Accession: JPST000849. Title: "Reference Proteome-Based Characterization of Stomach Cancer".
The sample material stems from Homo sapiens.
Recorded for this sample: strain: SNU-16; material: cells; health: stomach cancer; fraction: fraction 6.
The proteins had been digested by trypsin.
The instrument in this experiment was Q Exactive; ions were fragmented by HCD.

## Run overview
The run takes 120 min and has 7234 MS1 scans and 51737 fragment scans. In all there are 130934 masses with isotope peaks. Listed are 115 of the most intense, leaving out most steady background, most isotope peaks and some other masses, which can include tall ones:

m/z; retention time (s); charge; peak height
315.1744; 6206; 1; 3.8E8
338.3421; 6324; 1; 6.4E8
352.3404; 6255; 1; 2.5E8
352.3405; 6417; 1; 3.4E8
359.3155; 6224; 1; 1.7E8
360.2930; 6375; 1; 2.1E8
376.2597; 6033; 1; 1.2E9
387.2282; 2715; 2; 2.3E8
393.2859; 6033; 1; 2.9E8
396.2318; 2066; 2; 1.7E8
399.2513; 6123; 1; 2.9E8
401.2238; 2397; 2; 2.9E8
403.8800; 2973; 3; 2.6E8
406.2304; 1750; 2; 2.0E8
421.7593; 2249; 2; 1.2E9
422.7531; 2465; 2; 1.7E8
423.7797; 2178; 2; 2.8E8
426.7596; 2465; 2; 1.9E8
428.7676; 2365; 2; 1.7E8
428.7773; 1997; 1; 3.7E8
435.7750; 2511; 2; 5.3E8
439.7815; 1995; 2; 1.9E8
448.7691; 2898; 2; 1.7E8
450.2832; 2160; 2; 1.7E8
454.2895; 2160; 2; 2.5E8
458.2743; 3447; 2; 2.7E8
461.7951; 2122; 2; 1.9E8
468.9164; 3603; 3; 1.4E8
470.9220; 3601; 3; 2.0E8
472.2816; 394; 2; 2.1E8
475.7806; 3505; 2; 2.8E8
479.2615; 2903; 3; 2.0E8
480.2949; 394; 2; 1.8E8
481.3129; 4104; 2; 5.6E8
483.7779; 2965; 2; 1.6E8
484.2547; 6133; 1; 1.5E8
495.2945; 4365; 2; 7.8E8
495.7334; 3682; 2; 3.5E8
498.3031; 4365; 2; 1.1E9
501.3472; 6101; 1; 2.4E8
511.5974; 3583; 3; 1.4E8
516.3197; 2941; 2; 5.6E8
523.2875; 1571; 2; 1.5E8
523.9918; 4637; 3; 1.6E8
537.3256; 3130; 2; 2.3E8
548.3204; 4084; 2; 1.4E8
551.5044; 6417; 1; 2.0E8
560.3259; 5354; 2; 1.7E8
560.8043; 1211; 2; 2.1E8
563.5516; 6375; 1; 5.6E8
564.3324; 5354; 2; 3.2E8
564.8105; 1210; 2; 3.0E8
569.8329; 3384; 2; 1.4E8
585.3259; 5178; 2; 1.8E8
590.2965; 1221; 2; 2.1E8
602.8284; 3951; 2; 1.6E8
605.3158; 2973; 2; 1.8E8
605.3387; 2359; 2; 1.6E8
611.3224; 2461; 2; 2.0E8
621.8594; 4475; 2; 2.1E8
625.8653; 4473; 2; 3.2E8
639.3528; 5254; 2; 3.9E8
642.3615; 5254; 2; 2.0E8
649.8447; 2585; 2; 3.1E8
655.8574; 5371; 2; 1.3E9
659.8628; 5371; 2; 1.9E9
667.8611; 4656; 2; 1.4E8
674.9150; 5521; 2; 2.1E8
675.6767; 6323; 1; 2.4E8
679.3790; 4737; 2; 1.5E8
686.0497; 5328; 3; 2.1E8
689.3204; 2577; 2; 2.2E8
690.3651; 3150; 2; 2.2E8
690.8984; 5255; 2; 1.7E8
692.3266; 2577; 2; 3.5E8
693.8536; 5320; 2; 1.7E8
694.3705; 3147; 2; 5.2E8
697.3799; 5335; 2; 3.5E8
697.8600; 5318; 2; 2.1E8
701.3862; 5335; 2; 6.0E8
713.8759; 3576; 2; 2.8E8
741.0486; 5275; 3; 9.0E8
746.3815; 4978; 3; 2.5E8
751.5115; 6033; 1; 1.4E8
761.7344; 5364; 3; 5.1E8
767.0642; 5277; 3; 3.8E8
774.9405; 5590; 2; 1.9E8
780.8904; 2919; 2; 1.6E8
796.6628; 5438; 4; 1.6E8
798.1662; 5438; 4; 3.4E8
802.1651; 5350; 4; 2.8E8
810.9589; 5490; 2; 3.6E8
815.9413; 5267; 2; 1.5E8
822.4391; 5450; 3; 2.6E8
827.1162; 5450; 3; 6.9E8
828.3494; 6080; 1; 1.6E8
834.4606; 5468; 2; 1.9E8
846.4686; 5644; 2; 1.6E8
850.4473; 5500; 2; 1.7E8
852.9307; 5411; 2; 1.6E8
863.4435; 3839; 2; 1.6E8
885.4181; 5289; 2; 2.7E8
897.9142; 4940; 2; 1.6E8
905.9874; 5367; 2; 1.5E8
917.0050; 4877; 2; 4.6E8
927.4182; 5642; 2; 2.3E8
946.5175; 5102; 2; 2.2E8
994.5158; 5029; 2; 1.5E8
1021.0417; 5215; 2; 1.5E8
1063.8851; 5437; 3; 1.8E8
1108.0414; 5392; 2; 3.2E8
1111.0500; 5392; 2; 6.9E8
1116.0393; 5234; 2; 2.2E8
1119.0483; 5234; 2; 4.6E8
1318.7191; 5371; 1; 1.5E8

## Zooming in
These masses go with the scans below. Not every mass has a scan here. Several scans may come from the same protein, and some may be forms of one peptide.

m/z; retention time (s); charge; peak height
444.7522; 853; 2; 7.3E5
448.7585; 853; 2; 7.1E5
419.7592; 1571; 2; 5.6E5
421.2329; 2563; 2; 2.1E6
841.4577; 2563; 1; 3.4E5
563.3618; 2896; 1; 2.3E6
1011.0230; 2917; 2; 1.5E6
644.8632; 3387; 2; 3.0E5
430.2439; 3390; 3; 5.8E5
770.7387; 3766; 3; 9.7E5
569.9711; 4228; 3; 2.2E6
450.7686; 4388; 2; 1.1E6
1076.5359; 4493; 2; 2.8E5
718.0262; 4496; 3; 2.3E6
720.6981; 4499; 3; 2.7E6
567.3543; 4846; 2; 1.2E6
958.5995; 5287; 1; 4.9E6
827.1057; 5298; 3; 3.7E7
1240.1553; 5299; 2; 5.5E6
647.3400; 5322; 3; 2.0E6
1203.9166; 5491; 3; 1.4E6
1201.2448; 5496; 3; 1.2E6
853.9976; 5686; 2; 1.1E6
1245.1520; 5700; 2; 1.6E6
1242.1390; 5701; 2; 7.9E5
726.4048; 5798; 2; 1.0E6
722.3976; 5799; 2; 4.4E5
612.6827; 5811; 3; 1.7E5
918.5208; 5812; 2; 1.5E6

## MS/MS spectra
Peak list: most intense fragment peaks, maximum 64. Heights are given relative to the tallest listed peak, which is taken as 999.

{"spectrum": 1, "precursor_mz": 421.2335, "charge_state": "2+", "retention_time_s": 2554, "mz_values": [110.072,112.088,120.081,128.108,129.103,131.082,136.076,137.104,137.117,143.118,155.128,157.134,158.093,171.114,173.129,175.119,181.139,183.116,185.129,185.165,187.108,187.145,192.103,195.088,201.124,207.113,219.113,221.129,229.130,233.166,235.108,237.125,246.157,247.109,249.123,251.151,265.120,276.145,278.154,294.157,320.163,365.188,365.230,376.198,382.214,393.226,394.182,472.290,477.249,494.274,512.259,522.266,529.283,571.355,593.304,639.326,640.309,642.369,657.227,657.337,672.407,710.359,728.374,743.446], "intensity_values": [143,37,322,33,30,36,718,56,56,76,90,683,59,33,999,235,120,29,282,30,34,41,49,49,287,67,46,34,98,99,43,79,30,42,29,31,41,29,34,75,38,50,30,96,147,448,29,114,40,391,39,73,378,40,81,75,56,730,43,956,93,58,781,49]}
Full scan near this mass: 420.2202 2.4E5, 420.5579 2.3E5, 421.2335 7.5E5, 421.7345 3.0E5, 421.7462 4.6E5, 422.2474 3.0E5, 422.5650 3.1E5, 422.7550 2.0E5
Peak labels: 175.119 -> y1, 246.157 -> y2, 393.226 -> y3, 494.274 -> y4, 657.337 -> y5, 728.374 -> y6, 185.129 -> b2, 158.093 -> y1-NH3, 229.130 -> y2-NH3, 376.198 -> y3-NH3, 477.249 -> y4-NH3, 639.326 -> y5-H2O, 640.309 -> y5-NH3, 320.163 -> y5-H2O^2, 710.359 -> y6-H2O, 157.134 -> a2, 207.113 -> internal AY-CO, 219.113 -> internal FA, 221.129 -> internal TF-CO, 235.108 -> internal AY, 237.125 -> internal YT-CO, 247.109 -> internal YT-H2O, 249.123 -> internal TF, 265.120 -> internal YT, 112.088 -> imm R-NH3, 120.081 -> imm F, 136.076 -> imm Y
Leading candidate: IAYTFAR
Confidence in the match: confident

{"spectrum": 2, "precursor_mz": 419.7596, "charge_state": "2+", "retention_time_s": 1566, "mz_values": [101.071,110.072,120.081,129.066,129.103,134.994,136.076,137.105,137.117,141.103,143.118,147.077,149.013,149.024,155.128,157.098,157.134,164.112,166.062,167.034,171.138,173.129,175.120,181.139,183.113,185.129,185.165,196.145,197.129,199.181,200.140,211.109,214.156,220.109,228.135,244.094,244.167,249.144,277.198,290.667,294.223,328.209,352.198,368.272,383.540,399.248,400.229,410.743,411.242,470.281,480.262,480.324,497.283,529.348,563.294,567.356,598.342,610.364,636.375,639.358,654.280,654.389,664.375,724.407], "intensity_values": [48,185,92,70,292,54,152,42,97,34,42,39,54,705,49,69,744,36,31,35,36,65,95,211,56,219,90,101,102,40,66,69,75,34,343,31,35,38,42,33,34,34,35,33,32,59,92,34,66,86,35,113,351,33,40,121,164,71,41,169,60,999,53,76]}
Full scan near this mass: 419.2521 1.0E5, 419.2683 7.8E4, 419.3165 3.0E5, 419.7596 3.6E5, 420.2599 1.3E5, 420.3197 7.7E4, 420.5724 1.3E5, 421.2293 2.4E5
Peak labels: 181.139 -> y1, 294.223 -> y2, 480.324 -> y4, 567.356 -> y5, 654.389 -> y6, 185.129 -> b2, 164.112 -> y1-NH3, 277.198 -> y2-NH3, 636.375 -> y6-H2O, 157.134 -> a2, 244.167 -> a3, 411.242 -> precursor-NH3^2
Leading candidate: ALSSSVIR(+6)
Confidence in the match: confident

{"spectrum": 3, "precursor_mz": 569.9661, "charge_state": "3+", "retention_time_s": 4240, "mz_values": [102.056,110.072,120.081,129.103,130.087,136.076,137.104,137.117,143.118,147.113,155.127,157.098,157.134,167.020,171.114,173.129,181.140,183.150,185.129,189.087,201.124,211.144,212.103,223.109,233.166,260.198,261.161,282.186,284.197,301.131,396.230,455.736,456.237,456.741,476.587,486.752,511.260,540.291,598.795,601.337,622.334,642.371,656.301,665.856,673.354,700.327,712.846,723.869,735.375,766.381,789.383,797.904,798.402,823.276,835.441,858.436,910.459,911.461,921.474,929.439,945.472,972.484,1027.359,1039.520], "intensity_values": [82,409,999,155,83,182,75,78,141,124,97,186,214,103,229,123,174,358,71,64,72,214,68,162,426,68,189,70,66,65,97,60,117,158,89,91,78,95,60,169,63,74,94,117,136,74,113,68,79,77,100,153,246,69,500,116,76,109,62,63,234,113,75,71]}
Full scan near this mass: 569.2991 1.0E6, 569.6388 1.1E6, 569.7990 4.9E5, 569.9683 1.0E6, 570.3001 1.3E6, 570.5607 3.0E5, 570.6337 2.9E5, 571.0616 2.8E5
Peak labels: 181.140 -> y1, 282.186 -> y2, 642.371 -> y5, 858.436 -> y7, 945.472 -> y8, 598.795 -> y10^2, 656.301 -> y11^2, 712.846 -> y12^2, 797.904 -> y14^2, 171.114 -> b2, 284.197 -> b3, 789.383 -> y14-NH3^2, 143.118 -> a2, 102.056 -> imm E, 110.072 -> imm H, 120.081 -> imm F, 798.402 -> y14^2 iso1
Leading candidate: LGLLDNHSSEFNVTR(+6)
Confidence in the match: confident

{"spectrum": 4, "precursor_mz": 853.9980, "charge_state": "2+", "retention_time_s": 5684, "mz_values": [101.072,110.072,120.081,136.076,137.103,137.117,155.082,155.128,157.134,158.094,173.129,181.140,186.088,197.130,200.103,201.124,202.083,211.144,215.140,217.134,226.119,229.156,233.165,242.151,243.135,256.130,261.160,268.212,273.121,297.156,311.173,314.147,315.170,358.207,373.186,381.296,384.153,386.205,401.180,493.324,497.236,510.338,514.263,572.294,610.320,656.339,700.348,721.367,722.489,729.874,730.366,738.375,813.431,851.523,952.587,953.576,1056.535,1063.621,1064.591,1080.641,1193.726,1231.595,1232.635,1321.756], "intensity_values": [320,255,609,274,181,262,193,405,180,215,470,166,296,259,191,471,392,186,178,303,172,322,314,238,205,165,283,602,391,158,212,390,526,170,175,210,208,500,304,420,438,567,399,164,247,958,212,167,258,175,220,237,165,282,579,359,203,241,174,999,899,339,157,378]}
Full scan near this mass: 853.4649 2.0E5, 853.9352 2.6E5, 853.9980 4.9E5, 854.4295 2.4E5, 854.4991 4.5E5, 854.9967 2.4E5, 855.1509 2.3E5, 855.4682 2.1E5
Peak labels: 155.128 -> y1, 268.212 -> y2, 381.296 -> y3, 510.338 -> y4, 722.489 -> y6, 952.587 -> y8, 1080.641 -> y9, 1193.726 -> y10, 201.124 -> b2, 315.170 -> b3, 386.205 -> b4, 514.263 -> b5, 137.117 -> y1-H2O, 1063.621 -> y9-NH3, 297.156 -> b3-H2O, 497.236 -> b5-NH3, 610.320 -> b6-NH3, 738.375 -> b7-NH3, 173.129 -> a2, 358.207 -> a4, 158.094 -> internal NA-CO, 186.088 -> internal NA, 200.103 -> internal AQ, 202.083 -> internal SN, 215.140 -> internal EL-CO, 242.151 -> internal QL, 243.135 -> internal EL, 273.121 -> internal SNA, 314.147 -> internal NAQ, 401.180 -> internal SNAQ, 101.072 -> imm Q
Leading candidate: ISNAQLQTELVEILK(+8)
Confidence in the match: confident

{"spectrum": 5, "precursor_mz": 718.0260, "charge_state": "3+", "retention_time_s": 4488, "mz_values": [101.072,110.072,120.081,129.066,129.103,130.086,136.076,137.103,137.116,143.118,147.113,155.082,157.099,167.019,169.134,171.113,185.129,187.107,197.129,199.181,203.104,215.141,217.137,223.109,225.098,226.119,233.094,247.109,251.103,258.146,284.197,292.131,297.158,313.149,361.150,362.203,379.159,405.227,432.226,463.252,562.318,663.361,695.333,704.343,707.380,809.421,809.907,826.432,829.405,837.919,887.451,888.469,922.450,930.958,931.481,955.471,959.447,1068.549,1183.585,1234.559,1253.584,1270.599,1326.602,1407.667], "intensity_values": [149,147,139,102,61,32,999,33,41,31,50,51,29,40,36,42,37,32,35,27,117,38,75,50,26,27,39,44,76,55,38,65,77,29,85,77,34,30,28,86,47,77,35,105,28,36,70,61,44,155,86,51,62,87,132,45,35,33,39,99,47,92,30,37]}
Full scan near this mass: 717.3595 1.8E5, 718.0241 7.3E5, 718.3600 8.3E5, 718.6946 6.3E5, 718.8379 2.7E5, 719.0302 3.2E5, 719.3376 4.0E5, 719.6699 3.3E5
Peak labels: 147.113 -> y1, 362.203 -> y3, 463.252 -> y4, 562.318 -> y5, 663.361 -> y6, 826.432 -> y7, 955.471 -> y8, 1068.549 -> y9, 1183.585 -> y10, 1270.599 -> y11, 1407.667 -> y12, 704.343 -> y12^2, 809.421 -> y14^2, 837.919 -> y15^2, 887.451 -> y16^2, 930.958 -> y17^2, 129.066 -> b2, 292.131 -> b3, 379.159 -> b4, 129.103 -> y1-H2O, 130.086 -> y1-NH3, 258.146 -> y2-NH3, 1253.584 -> y11-NH3, 695.333 -> y12-H2O^2, 829.405 -> y15-NH3^2, 922.450 -> y17-NH3^2, 361.150 -> b4-H2O, 101.072 -> a2, 155.082 -> internal GP, 157.099 -> internal VG, 187.107 -> internal SV, 223.109 -> internal YS-CO, 225.098 -> internal HS, 251.103 -> internal YS, 405.227 -> internal GPLH, 110.072 -> imm H, 136.076 -> imm Y
Leading candidate: GAYSVGPLHSDLEYTVTSQK
Confidence in the match: confident

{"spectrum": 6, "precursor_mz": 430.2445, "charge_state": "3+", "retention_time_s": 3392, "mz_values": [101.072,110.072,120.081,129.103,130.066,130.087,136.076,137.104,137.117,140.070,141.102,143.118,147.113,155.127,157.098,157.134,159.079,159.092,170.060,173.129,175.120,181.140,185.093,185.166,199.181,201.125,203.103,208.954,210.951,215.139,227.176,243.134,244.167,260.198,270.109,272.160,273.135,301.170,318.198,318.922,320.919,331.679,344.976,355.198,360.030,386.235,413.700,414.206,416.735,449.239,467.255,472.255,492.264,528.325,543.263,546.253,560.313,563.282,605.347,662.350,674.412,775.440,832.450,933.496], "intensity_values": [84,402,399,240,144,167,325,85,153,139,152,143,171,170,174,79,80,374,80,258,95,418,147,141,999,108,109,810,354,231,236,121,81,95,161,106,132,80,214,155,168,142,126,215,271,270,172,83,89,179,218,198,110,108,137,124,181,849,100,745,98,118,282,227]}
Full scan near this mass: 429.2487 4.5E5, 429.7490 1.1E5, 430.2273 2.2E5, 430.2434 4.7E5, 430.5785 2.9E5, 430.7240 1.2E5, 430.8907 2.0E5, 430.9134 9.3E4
Peak labels: 181.140 -> y1, 318.198 -> y2, 449.239 -> y3, 563.282 -> y4, 662.350 -> y5, 331.679 -> y5^2, 775.440 -> y6, 832.450 -> y7, 416.735 -> y7^2, 933.496 -> y8, 467.255 -> y8^2, 227.176 -> b2, 301.170 -> y2-NH3, 546.253 -> y4-NH3, 199.181 -> a2, 272.160 -> internal TGL, 110.072 -> imm H
Leading candidate: LLETGLVNMHR(+6)
Confidence in the match: confident

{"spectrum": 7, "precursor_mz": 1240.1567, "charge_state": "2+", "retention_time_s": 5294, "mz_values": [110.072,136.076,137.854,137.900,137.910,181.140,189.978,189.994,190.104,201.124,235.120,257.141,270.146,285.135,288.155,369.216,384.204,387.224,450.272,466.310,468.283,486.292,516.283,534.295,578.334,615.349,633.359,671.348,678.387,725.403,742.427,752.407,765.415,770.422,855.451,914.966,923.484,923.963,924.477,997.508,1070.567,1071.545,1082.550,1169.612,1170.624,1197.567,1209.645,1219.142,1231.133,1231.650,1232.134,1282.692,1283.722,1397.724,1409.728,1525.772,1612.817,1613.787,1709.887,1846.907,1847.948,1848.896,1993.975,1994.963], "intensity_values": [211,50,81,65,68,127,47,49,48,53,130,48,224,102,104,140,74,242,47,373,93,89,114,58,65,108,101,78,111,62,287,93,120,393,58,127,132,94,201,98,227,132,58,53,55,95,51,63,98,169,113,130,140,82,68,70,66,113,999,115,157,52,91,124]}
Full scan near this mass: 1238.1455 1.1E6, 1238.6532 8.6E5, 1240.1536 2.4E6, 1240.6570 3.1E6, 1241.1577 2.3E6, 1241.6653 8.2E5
Peak labels: 181.140 -> y1, 466.310 -> y4, 678.387 -> y6, 765.415 -> y7, 923.484 -> y9, 1070.567 -> y10, 1169.612 -> y11, 1282.692 -> y12, 1397.724 -> y13, 1525.772 -> y14, 1612.817 -> y15, 1709.887 -> y16, 855.451 -> y16^2, 1846.907 -> y17, 923.963 -> y17^2, 1993.975 -> y18, 997.508 -> y18^2, 201.124 -> b2, 288.155 -> b3, 387.224 -> b4, 486.292 -> b5, 633.359 -> b6, 770.422 -> b7, 1082.550 -> b10, 1197.567 -> b11, 1409.728 -> b13, 914.966 -> y17-H2O^2, 270.146 -> b3-H2O, 369.216 -> b4-H2O, 468.283 -> b5-H2O, 615.349 -> b6-H2O, 752.407 -> b7-H2O, 1231.133 -> precursor-H2O^2, 1231.650 -> precursor-NH3^2, 235.120 -> internal HP, 257.141 -> internal FH-CO, 285.135 -> internal FH, 384.204 -> internal VFH, 110.072 -> imm H, 1170.624 -> y11 iso1, 1994.963 -> y18 iso1
Leading candidate: VTSVVFHPSQDLVFSASPDATIR(+6)
Confidence in the match: confident

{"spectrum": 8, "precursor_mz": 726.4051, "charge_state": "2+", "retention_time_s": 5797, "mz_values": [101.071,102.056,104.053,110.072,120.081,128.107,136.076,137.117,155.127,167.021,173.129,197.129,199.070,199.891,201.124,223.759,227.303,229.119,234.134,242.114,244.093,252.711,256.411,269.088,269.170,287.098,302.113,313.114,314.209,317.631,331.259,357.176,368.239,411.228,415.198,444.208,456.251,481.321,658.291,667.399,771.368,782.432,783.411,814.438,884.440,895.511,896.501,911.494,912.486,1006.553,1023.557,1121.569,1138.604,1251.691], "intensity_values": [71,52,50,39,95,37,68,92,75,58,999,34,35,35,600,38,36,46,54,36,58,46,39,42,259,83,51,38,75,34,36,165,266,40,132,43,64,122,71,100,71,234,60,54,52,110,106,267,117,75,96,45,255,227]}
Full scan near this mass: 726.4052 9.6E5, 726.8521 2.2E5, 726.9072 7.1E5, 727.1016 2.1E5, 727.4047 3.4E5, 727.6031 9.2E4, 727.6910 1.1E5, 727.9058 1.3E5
Peak labels: 155.127 -> y1, 269.170 -> y2, 368.239 -> y3, 481.321 -> y4, 667.399 -> y5, 782.432 -> y6, 895.511 -> y7, 1023.557 -> y8, 1138.604 -> y9, 1251.691 -> y10, 201.124 -> b2, 314.209 -> b3, 137.117 -> y1-H2O, 1006.553 -> y8-NH3, 1121.569 -> y9-NH3, 411.228 -> b4-H2O, 173.129 -> a2, 229.119 -> internal LD, 244.093 -> internal DQ, 302.113 -> internal DW, 357.176 -> internal LDQ, 415.198 -> internal LDW, 101.071 -> imm Q
Leading candidate: SILDQLDWIVNK(+8)
Confidence in the match: confident

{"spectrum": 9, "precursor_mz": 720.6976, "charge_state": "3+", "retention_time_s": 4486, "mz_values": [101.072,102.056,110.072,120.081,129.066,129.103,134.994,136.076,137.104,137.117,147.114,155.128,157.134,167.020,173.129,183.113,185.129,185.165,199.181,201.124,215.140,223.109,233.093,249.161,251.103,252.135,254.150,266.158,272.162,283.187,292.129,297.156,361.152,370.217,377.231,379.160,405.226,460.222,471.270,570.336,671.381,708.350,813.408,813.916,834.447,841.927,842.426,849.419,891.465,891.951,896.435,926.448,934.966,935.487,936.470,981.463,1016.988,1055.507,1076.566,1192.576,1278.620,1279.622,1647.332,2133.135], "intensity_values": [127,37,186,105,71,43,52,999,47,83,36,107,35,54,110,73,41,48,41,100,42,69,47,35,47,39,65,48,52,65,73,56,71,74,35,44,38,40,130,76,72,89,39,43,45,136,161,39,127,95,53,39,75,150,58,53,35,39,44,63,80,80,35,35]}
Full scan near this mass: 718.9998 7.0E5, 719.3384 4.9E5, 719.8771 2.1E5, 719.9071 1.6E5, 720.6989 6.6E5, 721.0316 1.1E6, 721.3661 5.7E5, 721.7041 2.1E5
Against scan 5, the neutral mass is about 8.01 Da heavier. Shared peaks include that scan's b2, b3 and b4. Shifted by that mass: scan 5's y1 to 155.128, y3 to 370.217, y4 to 471.270, y5 to 570.336, y6 to 671.381.
Peak labels: 155.128 -> y1, 283.187 -> y2, 370.217 -> y3, 471.270 -> y4, 570.336 -> y5, 671.381 -> y6, 834.447 -> y7, 1076.566 -> y9, 1278.620 -> y11, 708.350 -> y12^2, 813.408 -> y14^2, 841.927 -> y15^2, 891.465 -> y16^2, 934.966 -> y17^2, 129.066 -> b2, 292.129 -> b3, 379.160 -> b4, 137.117 -> y1-H2O, 266.158 -> y2-NH3, 926.448 -> y17-NH3^2, 361.152 -> b4-H2O, 460.222 -> b5-H2O, 101.072 -> a2, 173.129 -> internal TV-CO, 183.113 -> internal TV-H2O, 201.124 -> internal TV, 223.109 -> internal YS-CO, 233.093 -> internal YS-H2O, 251.103 -> internal YS, 254.150 -> internal VGP, 405.226 -> internal GPLH, 102.056 -> imm E, 110.072 -> imm H, 136.076 -> imm Y, 813.916 -> y14^2 iso1, 842.426 -> y15^2 iso1, 1279.622 -> y11 iso1
Leading candidate: GAYSVGPLHSDLEYTVTSQK(+8)
Confidence in the match: confident

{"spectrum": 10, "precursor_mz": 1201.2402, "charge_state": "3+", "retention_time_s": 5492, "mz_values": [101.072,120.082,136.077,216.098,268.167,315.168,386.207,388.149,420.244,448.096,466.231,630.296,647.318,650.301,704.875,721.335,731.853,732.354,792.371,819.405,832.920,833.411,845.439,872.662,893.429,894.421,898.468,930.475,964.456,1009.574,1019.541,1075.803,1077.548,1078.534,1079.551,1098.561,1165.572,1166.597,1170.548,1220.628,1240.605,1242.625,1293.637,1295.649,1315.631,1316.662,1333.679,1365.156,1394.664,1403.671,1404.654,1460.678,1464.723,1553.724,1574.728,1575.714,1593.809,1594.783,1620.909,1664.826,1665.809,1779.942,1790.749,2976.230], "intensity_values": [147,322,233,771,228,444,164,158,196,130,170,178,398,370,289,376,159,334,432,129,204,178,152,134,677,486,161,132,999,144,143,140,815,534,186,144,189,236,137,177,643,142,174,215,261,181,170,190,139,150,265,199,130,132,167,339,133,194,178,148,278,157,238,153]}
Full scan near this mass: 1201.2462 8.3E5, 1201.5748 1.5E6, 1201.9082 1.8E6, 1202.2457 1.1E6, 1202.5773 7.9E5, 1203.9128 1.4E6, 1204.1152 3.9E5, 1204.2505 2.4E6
Peak labels: 420.244 -> y4, 650.301 -> y6, 721.335 -> y7, 792.371 -> y8, 893.429 -> y9, 964.456 -> y10, 1077.548 -> y11, 1240.605 -> y12, 1403.671 -> y13, 1460.678 -> y14, 1574.728 -> y15, 216.098 -> b2, 315.168 -> b3, 386.207 -> b4, 647.318 -> b6, 1593.809 -> b16, 1664.826 -> b17, 832.920 -> b17^2, 630.296 -> b6-NH3, 731.853 -> b15-H2O^2, 732.354 -> b15-NH3^2, 268.167 -> internal GPI, 388.149 -> internal SENG, 120.082 -> imm F, 136.077 -> imm Y
Leading candidate: TNVANFPGHSGPITSIAFSENGYYLATAADDSSVK
Confidence in the match: confident

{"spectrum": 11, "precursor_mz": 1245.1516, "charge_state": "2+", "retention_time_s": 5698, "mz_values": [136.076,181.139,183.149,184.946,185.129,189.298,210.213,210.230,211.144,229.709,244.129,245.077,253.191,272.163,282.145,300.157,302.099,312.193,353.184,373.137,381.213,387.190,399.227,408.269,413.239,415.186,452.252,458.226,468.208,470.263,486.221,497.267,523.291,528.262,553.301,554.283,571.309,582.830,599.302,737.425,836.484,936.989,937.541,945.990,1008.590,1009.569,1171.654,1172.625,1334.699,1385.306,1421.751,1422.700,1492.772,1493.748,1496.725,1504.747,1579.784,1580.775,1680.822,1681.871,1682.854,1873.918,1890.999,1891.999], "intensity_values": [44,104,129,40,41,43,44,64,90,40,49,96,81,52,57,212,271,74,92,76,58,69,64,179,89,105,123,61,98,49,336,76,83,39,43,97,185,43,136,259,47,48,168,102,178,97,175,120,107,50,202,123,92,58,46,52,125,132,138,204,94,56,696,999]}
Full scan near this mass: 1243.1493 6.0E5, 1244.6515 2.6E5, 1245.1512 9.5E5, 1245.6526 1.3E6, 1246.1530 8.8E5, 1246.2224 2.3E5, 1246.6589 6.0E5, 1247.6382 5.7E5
Peak labels: 181.139 -> y1, 408.269 -> y3, 523.291 -> y4, 737.425 -> y6, 836.484 -> y7, 937.541 -> y8, 1008.590 -> y9, 1171.654 -> y10, 1334.699 -> y11, 1421.751 -> y12, 1492.772 -> y13, 1579.784 -> y14, 1680.822 -> y15, 1890.999 -> y17, 945.990 -> y17^2, 185.129 -> b2, 300.157 -> b3, 486.221 -> b5, 599.302 -> b6, 936.989 -> y17-H2O^2, 282.145 -> b3-H2O, 468.208 -> b5-H2O, 272.163 -> a3, 458.226 -> a5, 571.309 -> a6, 183.149 -> internal IP-CO, 211.144 -> internal IP, 245.077 -> internal DE, 302.099 -> internal DEG, 312.193 -> internal PIT, 399.227 -> internal PITS, 470.263 -> internal PITSA, 136.076 -> imm Y, 1580.775 -> y14 iso1, 1891.999 -> y17 iso1
Leading candidate: ALDEGIPITSASYYATVTLDQVR(+6)
Confidence in the match: confident

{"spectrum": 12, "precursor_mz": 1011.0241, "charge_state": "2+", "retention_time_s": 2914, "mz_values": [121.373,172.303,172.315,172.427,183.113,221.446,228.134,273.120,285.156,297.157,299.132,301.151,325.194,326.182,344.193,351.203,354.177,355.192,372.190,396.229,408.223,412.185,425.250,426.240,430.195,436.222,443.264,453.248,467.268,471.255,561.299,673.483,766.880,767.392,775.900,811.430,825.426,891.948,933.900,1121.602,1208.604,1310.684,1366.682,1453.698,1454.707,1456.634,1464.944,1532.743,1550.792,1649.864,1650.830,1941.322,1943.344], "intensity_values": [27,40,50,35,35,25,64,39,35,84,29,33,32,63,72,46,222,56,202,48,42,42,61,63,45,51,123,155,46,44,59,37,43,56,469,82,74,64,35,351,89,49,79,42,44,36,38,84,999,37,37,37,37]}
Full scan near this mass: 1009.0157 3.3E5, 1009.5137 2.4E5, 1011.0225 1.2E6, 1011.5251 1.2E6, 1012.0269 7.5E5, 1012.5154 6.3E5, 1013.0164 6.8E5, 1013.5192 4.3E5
Peak labels: 325.194 -> y3, 396.229 -> y4, 467.268 -> y5, 811.430 -> y9, 1121.602 -> y13, 561.299 -> y13^2, 1366.682 -> y16, 1550.792 -> y18, 775.900 -> y18^2, 1649.864 -> y19, 825.426 -> y19^2, 301.151 -> b4, 372.190 -> b5, 471.255 -> b6, 766.880 -> y18-H2O^2, 767.392 -> y18-NH3^2, 354.177 -> b5-H2O, 453.248 -> b6-H2O, 344.193 -> a5, 443.264 -> a6, 228.134 -> internal VGA, 285.156 -> internal GGVA, 430.195 -> internal PSGTS
Leading candidate: GSVGAVPSGTSPGGVATTAAAGSR(+6)
Confidence in the match: probable

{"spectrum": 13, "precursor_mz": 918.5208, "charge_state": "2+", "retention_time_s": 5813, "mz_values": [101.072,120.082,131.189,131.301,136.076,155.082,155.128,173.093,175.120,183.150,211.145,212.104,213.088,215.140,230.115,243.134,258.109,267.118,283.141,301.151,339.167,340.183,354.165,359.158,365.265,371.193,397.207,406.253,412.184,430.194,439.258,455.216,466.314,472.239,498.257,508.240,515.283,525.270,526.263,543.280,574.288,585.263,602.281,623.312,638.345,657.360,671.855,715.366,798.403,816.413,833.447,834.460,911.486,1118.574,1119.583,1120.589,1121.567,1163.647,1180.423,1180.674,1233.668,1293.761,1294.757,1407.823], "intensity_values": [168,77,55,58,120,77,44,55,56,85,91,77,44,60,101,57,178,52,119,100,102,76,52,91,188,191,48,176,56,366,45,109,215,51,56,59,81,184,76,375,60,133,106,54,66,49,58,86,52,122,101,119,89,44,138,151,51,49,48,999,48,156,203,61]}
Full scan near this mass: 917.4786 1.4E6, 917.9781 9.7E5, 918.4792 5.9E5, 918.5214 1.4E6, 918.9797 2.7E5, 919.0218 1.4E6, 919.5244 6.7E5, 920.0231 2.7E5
Peak labels: 155.128 -> y1, 365.265 -> y3, 466.314 -> y4, 1180.674 -> y10, 1293.761 -> y11, 173.093 -> b2, 301.151 -> b3, 430.194 -> b4, 543.280 -> b5, 1163.647 -> y10-NH3, 155.082 -> b2-H2O, 283.141 -> b3-H2O, 412.184 -> b4-H2O, 525.270 -> b5-H2O, 515.283 -> a5, 183.150 -> internal IP-CO, 211.145 -> internal IP, 212.104 -> internal TQ-H2O, 215.140 -> internal IT, 230.115 -> internal TQ, 243.134 -> internal EL, 258.109 -> internal QE, 359.158 -> internal TQE, 371.193 -> internal QEL, 455.216 -> internal PIED, 472.239 -> internal TQEL, 602.281 -> internal PIEDF, 715.366 -> internal PIEDFI, 101.072 -> imm Q, 120.082 -> imm F, 1294.757 -> y11 iso1
Leading candidate: ATQELIPIEDFITPLK(+8)
Confidence in the match: confident

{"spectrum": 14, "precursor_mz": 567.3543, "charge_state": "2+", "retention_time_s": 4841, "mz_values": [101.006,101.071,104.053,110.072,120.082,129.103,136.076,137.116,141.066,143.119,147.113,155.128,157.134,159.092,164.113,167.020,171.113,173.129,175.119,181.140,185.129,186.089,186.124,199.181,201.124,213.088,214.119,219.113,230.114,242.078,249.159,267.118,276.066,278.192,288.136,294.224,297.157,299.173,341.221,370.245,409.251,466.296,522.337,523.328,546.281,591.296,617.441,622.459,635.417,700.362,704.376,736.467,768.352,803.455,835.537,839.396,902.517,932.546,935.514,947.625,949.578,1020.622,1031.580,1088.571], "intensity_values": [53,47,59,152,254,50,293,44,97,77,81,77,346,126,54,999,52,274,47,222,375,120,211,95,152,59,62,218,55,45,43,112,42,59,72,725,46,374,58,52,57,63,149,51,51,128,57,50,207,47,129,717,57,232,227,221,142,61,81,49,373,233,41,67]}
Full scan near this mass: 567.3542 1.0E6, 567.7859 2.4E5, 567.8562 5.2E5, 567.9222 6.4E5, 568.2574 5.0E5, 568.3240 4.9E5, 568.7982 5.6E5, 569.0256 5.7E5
Peak labels: 181.140 -> y1, 294.224 -> y2, 409.251 -> y3, 522.337 -> y4, 635.417 -> y5, 736.467 -> y6, 835.537 -> y7, 949.578 -> y8, 1020.622 -> y9, 185.129 -> b2, 299.173 -> b3, 164.113 -> y1-NH3, 932.546 -> y8-NH3, 157.134 -> a2, 173.129 -> internal VT-CO, 186.089 -> internal AN, 186.124 -> internal NV-CO, 201.124 -> internal VT, 214.119 -> internal NV
Leading candidate: IANVTLIDLR(+6)
Confidence in the match: confident

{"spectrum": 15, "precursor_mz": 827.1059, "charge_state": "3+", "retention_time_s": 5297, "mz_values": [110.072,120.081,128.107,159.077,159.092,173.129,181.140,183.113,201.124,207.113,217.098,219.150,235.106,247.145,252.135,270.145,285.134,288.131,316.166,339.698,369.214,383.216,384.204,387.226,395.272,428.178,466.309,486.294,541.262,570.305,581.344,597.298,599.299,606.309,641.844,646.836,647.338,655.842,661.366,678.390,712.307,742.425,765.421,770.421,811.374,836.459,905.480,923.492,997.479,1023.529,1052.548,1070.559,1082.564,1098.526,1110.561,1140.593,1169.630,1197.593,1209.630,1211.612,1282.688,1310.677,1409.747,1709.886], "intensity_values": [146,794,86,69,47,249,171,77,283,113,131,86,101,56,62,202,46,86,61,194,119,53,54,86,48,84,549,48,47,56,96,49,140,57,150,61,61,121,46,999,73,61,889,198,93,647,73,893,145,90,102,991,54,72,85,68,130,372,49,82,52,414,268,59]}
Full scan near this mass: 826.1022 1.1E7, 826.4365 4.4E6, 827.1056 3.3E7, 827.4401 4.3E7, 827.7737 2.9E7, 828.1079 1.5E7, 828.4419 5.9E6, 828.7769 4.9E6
The same neutral mass as scan 7, in a different charge state and at about the same time. The peaks in common include scan 7's y1, y4, y6, y7, y9, y10, y11 and y16.
Peak labels: 181.140 -> y1, 395.272 -> y3, 466.309 -> y4, 678.390 -> y6, 339.698 -> y6^2, 765.421 -> y7, 383.216 -> y7^2, 836.459 -> y8, 923.492 -> y9, 1070.559 -> y10, 1169.630 -> y11, 1709.886 -> y16, 201.124 -> b2, 387.226 -> b4, 486.294 -> b5, 770.421 -> b7, 1082.564 -> b10, 1197.593 -> b11, 599.299 -> b11^2, 1310.677 -> b12, 655.842 -> b12^2, 1409.747 -> b13, 661.366 -> y6-NH3, 905.480 -> y9-H2O, 1052.548 -> y10-H2O, 183.113 -> b2-H2O, 270.145 -> b3-H2O, 369.214 -> b4-H2O, 646.836 -> b12-H2O^2, 173.129 -> a2, 742.425 -> a7, 1282.688 -> a12, 159.077 -> internal SA, 219.150 -> internal VF-CO, 247.145 -> internal VF, 285.134 -> internal FH, 384.204 -> internal VFH, 428.178 -> internal PSQD, 541.262 -> internal PSQDL, 110.072 -> imm H, 120.081 -> imm F, 647.338 -> b12-H2O^2 iso1
Leading candidate: VTSVVFHPSQDLVFSASPDATIR(+6)
Confidence in the match: confident

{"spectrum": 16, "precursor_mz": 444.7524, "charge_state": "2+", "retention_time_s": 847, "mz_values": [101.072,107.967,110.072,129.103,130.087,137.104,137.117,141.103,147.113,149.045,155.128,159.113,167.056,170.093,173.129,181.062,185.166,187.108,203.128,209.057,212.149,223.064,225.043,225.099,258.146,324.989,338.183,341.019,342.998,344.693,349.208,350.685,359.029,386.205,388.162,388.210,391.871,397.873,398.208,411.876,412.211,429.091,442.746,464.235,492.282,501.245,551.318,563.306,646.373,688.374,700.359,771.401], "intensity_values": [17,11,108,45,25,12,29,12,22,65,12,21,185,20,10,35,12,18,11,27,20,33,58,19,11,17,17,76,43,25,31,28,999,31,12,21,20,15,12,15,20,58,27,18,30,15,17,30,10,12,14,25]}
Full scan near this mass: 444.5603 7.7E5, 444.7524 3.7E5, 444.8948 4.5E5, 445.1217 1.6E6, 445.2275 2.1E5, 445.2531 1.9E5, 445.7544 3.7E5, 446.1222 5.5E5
Peak labels: 147.113 -> y1, 551.318 -> y4, 688.374 -> y5, 344.693 -> y5^2, 388.210 -> y6^2, 338.183 -> b3, 501.245 -> b4, 129.103 -> y1-H2O, 130.087 -> y1-NH3, 258.146 -> y2-NH3, 173.129 -> a2, 101.072 -> imm Q, 110.072 -> imm H
Leading candidate: LSHYLQK
Confidence in the match: probable

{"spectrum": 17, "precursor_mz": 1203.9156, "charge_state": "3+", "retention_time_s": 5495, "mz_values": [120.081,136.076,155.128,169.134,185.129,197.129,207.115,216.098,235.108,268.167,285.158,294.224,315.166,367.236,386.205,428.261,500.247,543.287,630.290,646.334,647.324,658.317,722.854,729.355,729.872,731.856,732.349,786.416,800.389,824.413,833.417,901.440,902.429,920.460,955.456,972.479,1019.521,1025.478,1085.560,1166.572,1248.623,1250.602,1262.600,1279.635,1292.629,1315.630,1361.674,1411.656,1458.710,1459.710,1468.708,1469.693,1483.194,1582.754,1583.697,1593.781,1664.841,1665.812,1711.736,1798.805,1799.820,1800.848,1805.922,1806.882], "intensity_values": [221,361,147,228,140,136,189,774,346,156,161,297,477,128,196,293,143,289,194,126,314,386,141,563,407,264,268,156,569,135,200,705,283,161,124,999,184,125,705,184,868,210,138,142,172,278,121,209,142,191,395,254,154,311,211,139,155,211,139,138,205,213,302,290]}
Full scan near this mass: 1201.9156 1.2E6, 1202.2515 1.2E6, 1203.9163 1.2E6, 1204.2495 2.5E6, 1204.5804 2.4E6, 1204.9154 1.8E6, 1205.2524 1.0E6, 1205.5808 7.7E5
Relative to scan 10, the neutral mass is about 8.03 Da heavier. Shared peaks include scan 10's b2, b3, b4, b6 and b17. Moved by the same mass: that scan's y4 to 428.261, y6 to 658.317, y7 to 729.355, y8 to 800.389, y9 to 901.440.
Peak labels: 155.128 -> y1, 428.261 -> y4, 543.287 -> y5, 658.317 -> y6, 729.355 -> y7, 800.389 -> y8, 901.440 -> y9, 972.479 -> y10, 1085.560 -> y11, 1248.623 -> y12, 1468.708 -> y14, 1582.754 -> y15, 216.098 -> b2, 315.166 -> b3, 386.205 -> b4, 500.247 -> b5, 647.324 -> b6, 1025.478 -> b10, 1292.629 -> b13, 1664.841 -> b17, 955.456 -> y10-NH3, 630.290 -> b6-NH3, 731.856 -> b15-H2O^2, 732.349 -> b15-NH3^2, 824.413 -> b17-NH3^2, 185.129 -> internal IA, 207.115 -> internal FS-CO, 235.108 -> internal FS, 268.167 -> internal GPI, 285.158 -> internal NVA, 120.081 -> imm F, 136.076 -> imm Y
Leading candidate: TNVANFPGHSGPITSIAFSENGYYLATAADDSSVK(+8)
Confidence in the match: confident

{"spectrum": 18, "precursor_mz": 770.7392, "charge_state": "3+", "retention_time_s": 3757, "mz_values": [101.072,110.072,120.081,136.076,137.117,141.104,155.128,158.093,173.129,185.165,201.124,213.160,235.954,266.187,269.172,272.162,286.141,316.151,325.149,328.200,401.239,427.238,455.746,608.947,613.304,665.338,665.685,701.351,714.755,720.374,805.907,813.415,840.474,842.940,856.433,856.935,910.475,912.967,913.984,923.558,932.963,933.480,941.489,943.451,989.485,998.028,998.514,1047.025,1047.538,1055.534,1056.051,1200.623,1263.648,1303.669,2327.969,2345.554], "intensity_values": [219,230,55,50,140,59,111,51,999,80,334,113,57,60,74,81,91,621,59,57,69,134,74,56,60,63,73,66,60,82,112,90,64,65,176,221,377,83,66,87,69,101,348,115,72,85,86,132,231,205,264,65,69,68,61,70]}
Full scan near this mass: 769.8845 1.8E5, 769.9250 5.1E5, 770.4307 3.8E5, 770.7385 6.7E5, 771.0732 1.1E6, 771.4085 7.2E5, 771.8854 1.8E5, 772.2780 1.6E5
Peak labels: 155.128 -> y1, 269.172 -> y2, 427.238 -> y4, 613.304 -> y6, 813.415 -> y8, 910.475 -> y9, 455.746 -> y9^2, 1047.538 -> y10, 720.374 -> y14^2, 805.907 -> y16^2, 856.433 -> y17^2, 912.967 -> y18^2, 941.489 -> y19^2, 998.028 -> y20^2, 665.685 -> y20^3, 1055.534 -> y21^2, 201.124 -> b2, 316.151 -> b3, 1263.648 -> b13, 137.117 -> y1-H2O, 932.963 -> y19-NH3^2, 1047.025 -> y21-NH3^2, 933.480 -> b19-H2O^2, 173.129 -> a2, 272.162 -> internal GLT, 286.141 -> internal DLG, 110.072 -> imm H, 856.935 -> y17^2 iso1
Leading candidate: TVDLGLTGNHGVVHPSLADSANK(+8)
Confidence in the match: confident

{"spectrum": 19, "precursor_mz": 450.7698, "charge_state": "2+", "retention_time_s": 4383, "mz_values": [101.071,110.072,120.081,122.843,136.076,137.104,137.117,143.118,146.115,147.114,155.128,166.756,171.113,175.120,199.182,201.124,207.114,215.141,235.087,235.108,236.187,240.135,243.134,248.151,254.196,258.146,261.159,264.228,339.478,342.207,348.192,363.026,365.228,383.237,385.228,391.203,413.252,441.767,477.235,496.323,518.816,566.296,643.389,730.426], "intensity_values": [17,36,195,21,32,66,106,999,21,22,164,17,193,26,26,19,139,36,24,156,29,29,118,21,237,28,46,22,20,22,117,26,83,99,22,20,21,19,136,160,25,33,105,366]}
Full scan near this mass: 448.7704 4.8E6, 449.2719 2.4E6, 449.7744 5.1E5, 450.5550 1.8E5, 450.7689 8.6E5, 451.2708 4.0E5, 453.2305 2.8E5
Peak labels: 155.128 -> y1, 254.196 -> y2, 383.237 -> y3, 496.323 -> y4, 643.389 -> y5, 730.426 -> y6, 171.113 -> b2, 258.146 -> b3, 137.117 -> y1-H2O, 236.187 -> y2-H2O, 365.228 -> y3-H2O, 413.252 -> y7-H2O^2, 240.135 -> b3-H2O, 143.118 -> a2, 441.767 -> precursor-H2O^2, 201.124 -> internal LS, 207.114 -> internal SF-CO, 215.141 -> internal LE-CO, 235.108 -> internal SF, 243.134 -> internal LE, 261.159 -> internal FL, 348.192 -> internal LSF, 477.235 -> internal SFLE, 120.081 -> imm F
Leading candidate: GLSFLEVK(+8)
Confidence in the match: confident

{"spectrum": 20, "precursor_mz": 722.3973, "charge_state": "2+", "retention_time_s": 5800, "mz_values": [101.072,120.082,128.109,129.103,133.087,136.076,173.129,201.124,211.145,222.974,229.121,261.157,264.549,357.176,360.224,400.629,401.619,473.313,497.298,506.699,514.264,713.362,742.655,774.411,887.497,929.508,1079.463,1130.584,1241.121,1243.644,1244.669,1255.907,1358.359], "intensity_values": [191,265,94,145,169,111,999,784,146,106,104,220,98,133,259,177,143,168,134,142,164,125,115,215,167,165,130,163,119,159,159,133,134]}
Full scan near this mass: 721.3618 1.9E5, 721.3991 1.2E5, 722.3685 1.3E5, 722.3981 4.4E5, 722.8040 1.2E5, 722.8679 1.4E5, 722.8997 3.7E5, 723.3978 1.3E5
Against scan 8, the neutral mass is about 8.02 Da lighter. Shared peaks include scan 8's b2. Moved by the same mass: scan 8's y2 to 261.157, y3 to 360.224, y4 to 473.313, y6 to 774.411, y7 to 887.497.
Peak labels: 261.157 -> y2, 360.224 -> y3, 473.313 -> y4, 774.411 -> y6, 887.497 -> y7, 1130.584 -> y9, 1243.644 -> y10, 201.124 -> b2, 129.103 -> y1-H2O, 173.129 -> a2, 357.176 -> internal LDQ, 514.264 -> internal DWIV, 101.072 -> imm Q
Leading candidate: SILDQLDWIVNK
Confidence in the match: confident

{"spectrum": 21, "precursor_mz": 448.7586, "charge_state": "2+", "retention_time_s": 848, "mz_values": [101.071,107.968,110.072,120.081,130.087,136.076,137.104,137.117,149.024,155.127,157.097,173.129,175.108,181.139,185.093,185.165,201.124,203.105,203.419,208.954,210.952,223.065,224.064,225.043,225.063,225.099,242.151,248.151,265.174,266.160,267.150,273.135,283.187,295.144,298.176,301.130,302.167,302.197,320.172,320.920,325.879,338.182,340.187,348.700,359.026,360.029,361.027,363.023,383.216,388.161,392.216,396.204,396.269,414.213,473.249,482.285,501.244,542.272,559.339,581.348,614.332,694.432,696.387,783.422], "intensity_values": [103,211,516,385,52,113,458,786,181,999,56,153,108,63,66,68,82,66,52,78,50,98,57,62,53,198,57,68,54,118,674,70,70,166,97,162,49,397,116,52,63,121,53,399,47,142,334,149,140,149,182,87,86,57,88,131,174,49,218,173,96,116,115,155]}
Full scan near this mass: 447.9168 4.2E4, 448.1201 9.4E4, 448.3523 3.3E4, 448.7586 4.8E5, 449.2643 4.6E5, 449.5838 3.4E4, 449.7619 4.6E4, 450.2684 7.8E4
Against scan 16, the neutral mass is about 8.01 Da heavier. The peaks in common include scan 16's b3 and b4. Moved by the same mass, divided by the ion's charge: that scan's y1 to 155.127, y4 to 559.339, y5 to 696.387, y5^2 to 348.700, y6^2 to 392.216.
Peak labels: 155.127 -> y1, 283.187 -> y2, 396.269 -> y3, 559.339 -> y4, 696.387 -> y5, 348.700 -> y5^2, 783.422 -> y6, 392.216 -> y6^2, 201.124 -> b2, 338.182 -> b3, 501.244 -> b4, 614.332 -> b5, 137.117 -> y1-H2O, 265.174 -> y2-H2O, 266.160 -> y2-NH3, 340.187 -> y5-NH3^2, 383.216 -> y6-H2O^2, 320.172 -> b3-H2O, 173.129 -> a2, 473.249 -> a4, 388.161 -> internal SHY, 414.213 -> internal HYL, 542.272 -> internal HYLQ, 101.071 -> imm Q, 110.072 -> imm H, 136.076 -> imm Y
Leading candidate: LSHYLQK(+8)
Confidence in the match: confident

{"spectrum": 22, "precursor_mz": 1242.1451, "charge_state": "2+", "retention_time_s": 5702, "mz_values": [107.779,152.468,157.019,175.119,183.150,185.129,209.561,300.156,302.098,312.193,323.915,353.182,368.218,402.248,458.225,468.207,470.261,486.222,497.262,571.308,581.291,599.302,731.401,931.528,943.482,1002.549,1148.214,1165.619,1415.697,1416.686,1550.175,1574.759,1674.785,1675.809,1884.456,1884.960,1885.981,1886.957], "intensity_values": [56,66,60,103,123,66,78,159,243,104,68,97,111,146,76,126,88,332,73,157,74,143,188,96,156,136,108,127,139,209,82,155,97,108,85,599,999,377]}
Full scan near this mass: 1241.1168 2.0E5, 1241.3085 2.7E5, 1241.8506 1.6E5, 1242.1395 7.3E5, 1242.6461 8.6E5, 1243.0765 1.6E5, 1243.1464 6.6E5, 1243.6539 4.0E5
Against scan 11, this peptide measures about 6.01 Da lighter. Shared peaks include that scan's b2, b3, b5 and b6. Shifted by that mass: scan 11's y3 to 402.248, y6 to 731.401, y8 to 931.528, y10 to 1165.619, y17 to 1884.960.
Peak labels: 175.119 -> y1, 402.248 -> y3, 731.401 -> y6, 931.528 -> y8, 1002.549 -> y9, 1165.619 -> y10, 1415.697 -> y12, 1884.960 -> y17, 185.129 -> b2, 300.156 -> b3, 486.222 -> b5, 599.302 -> b6, 468.207 -> b5-H2O, 581.291 -> b6-H2O, 458.225 -> a5, 571.308 -> a6, 302.098 -> internal DEG, 312.193 -> internal PIT, 470.261 -> internal PITSA
Leading candidate: ALDEGIPITSASYYATVTLDQVR
Confidence in the match: confident

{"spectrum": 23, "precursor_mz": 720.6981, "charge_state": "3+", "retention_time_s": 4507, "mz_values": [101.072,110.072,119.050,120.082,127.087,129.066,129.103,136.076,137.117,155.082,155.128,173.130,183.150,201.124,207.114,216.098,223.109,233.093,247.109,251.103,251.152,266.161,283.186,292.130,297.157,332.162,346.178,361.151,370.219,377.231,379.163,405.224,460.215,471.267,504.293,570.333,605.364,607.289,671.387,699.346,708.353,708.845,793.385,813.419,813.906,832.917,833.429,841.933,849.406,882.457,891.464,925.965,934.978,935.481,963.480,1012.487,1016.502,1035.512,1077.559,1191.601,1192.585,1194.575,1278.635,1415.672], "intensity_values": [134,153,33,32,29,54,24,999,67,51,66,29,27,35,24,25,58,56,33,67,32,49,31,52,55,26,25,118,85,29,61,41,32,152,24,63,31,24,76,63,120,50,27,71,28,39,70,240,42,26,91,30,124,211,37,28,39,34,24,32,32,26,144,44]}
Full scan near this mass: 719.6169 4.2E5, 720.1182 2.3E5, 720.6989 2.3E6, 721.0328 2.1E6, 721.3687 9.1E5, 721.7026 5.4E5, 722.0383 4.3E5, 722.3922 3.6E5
Same precursor as scan 9 and at about the same time. The peaks in common include that scan's y5, y6, y11, y12^2, y14^2, y15^2, y16^2 and y17^2.
Peak labels: 155.128 -> y1, 283.186 -> y2, 370.219 -> y3, 471.267 -> y4, 570.333 -> y5, 671.387 -> y6, 963.480 -> y8, 1191.601 -> y10, 1278.635 -> y11, 1415.672 -> y12, 708.353 -> y12^2, 813.419 -> y14^2, 841.933 -> y15^2, 891.464 -> y16^2, 934.978 -> y17^2, 1016.502 -> y18^2, 129.066 -> b2, 292.130 -> b3, 379.163 -> b4, 882.457 -> b9, 137.117 -> y1-H2O, 266.161 -> y2-NH3, 699.346 -> y12-H2O^2, 832.917 -> y15-H2O^2, 833.429 -> y15-NH3^2, 925.965 -> y17-H2O^2, 361.151 -> b4-H2O, 460.215 -> b5-H2O, 101.072 -> a2, 127.087 -> internal GP-CO, 155.082 -> internal GP, 173.130 -> internal TV-CO, 201.124 -> internal TV, 216.098 -> internal SQ, 223.109 -> internal YS-CO, 233.093 -> internal YS-H2O, 251.103 -> internal YS, 251.152 -> internal LH, 405.224 -> internal GPLH, 110.072 -> imm H, 136.076 -> imm Y, 935.481 -> y17^2 iso1
Leading candidate: GAYSVGPLHSDLEYTVTSQK(+8)
Confidence in the match: confident

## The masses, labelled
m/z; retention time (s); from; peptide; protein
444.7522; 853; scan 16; LSHYLQK; CTPS1
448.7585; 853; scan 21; LSHYLQK(+8); CTPS1
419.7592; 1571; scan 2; ALSSSVIR(+6); NGDN
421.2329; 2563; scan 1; IAYTFAR; LONP1
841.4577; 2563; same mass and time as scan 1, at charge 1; IAYTFAR; LONP1
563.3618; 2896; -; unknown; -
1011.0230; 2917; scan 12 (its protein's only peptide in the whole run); GSVGAVPSGTSPGGVATTAAAGSR(+6); NFXL1 (rests on one peptide)
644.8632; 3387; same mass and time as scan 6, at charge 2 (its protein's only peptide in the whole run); LLETGLVNMHR(+6); MON2 (rests on one peptide)
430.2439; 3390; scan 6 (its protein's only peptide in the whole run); LLETGLVNMHR(+6); MON2 (rests on one peptide)
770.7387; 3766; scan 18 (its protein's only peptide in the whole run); TVDLGLTGNHGVVHPSLADSANK(+8); ACAD9 (rests on one peptide)
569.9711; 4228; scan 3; LGLLDNHSSEFNVTR(+6); LONP1
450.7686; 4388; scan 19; GLSFLEVK(+8); NGDN
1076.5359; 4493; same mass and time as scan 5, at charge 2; GAYSVGPLHSDLEYTVTSQK; NOMO1 (or a close relative)
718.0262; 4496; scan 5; GAYSVGPLHSDLEYTVTSQK; NOMO1 (or a close relative)
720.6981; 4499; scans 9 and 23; GAYSVGPLHSDLEYTVTSQK(+8); NOMO1 (or a close relative)
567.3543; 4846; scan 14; IANVTLIDLR(+6); KDM2A
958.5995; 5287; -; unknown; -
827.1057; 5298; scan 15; VTSVVFHPSQDLVFSASPDATIR(+6); PRPF19
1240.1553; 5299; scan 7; VTSVVFHPSQDLVFSASPDATIR(+6); PRPF19
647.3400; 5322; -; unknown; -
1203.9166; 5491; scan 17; TNVANFPGHSGPITSIAFSENGYYLATAADDSSVK(+8); PRPF19
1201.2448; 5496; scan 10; TNVANFPGHSGPITSIAFSENGYYLATAADDSSVK; PRPF19
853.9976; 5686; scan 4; ISNAQLQTELVEILK(+8); CUL5
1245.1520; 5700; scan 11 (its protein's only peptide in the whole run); ALDEGIPITSASYYATVTLDQVR(+6); QNG1 (rests on one peptide)
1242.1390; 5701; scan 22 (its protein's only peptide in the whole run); ALDEGIPITSASYYATVTLDQVR; QNG1 (rests on one peptide)
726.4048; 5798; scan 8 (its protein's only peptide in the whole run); SILDQLDWIVNK(+8); ORC2 (rests on one peptide)
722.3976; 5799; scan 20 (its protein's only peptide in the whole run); SILDQLDWIVNK; ORC2 (rests on one peptide)
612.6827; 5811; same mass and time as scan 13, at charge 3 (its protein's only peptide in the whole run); ATQELIPIEDFITPLK(+8); MRPL40 (rests on one peptide)
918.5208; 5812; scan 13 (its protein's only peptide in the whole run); ATQELIPIEDFITPLK(+8); MRPL40 (rests on one peptide)

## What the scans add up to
- Scans 1 and 3: 2 peptides of Lon protease homolog, mitochondrial (LONP1, P36776). These scans cover residues 445-459 and 816-822 of its 959 residues.
- Scans 2 and 19: 2 peptides of Neuroguidin (NGDN, Q8NEJ9). These scans cover residues 49-56 and 200-207 of its 315 residues.
- Scans 7, 10, 15 and 17: 2 peptides of Pre-mRNA-processing factor 19 (PRPF19, Q9UMS4). These scans cover residues 267-289 and 383-417 of its 504 residues.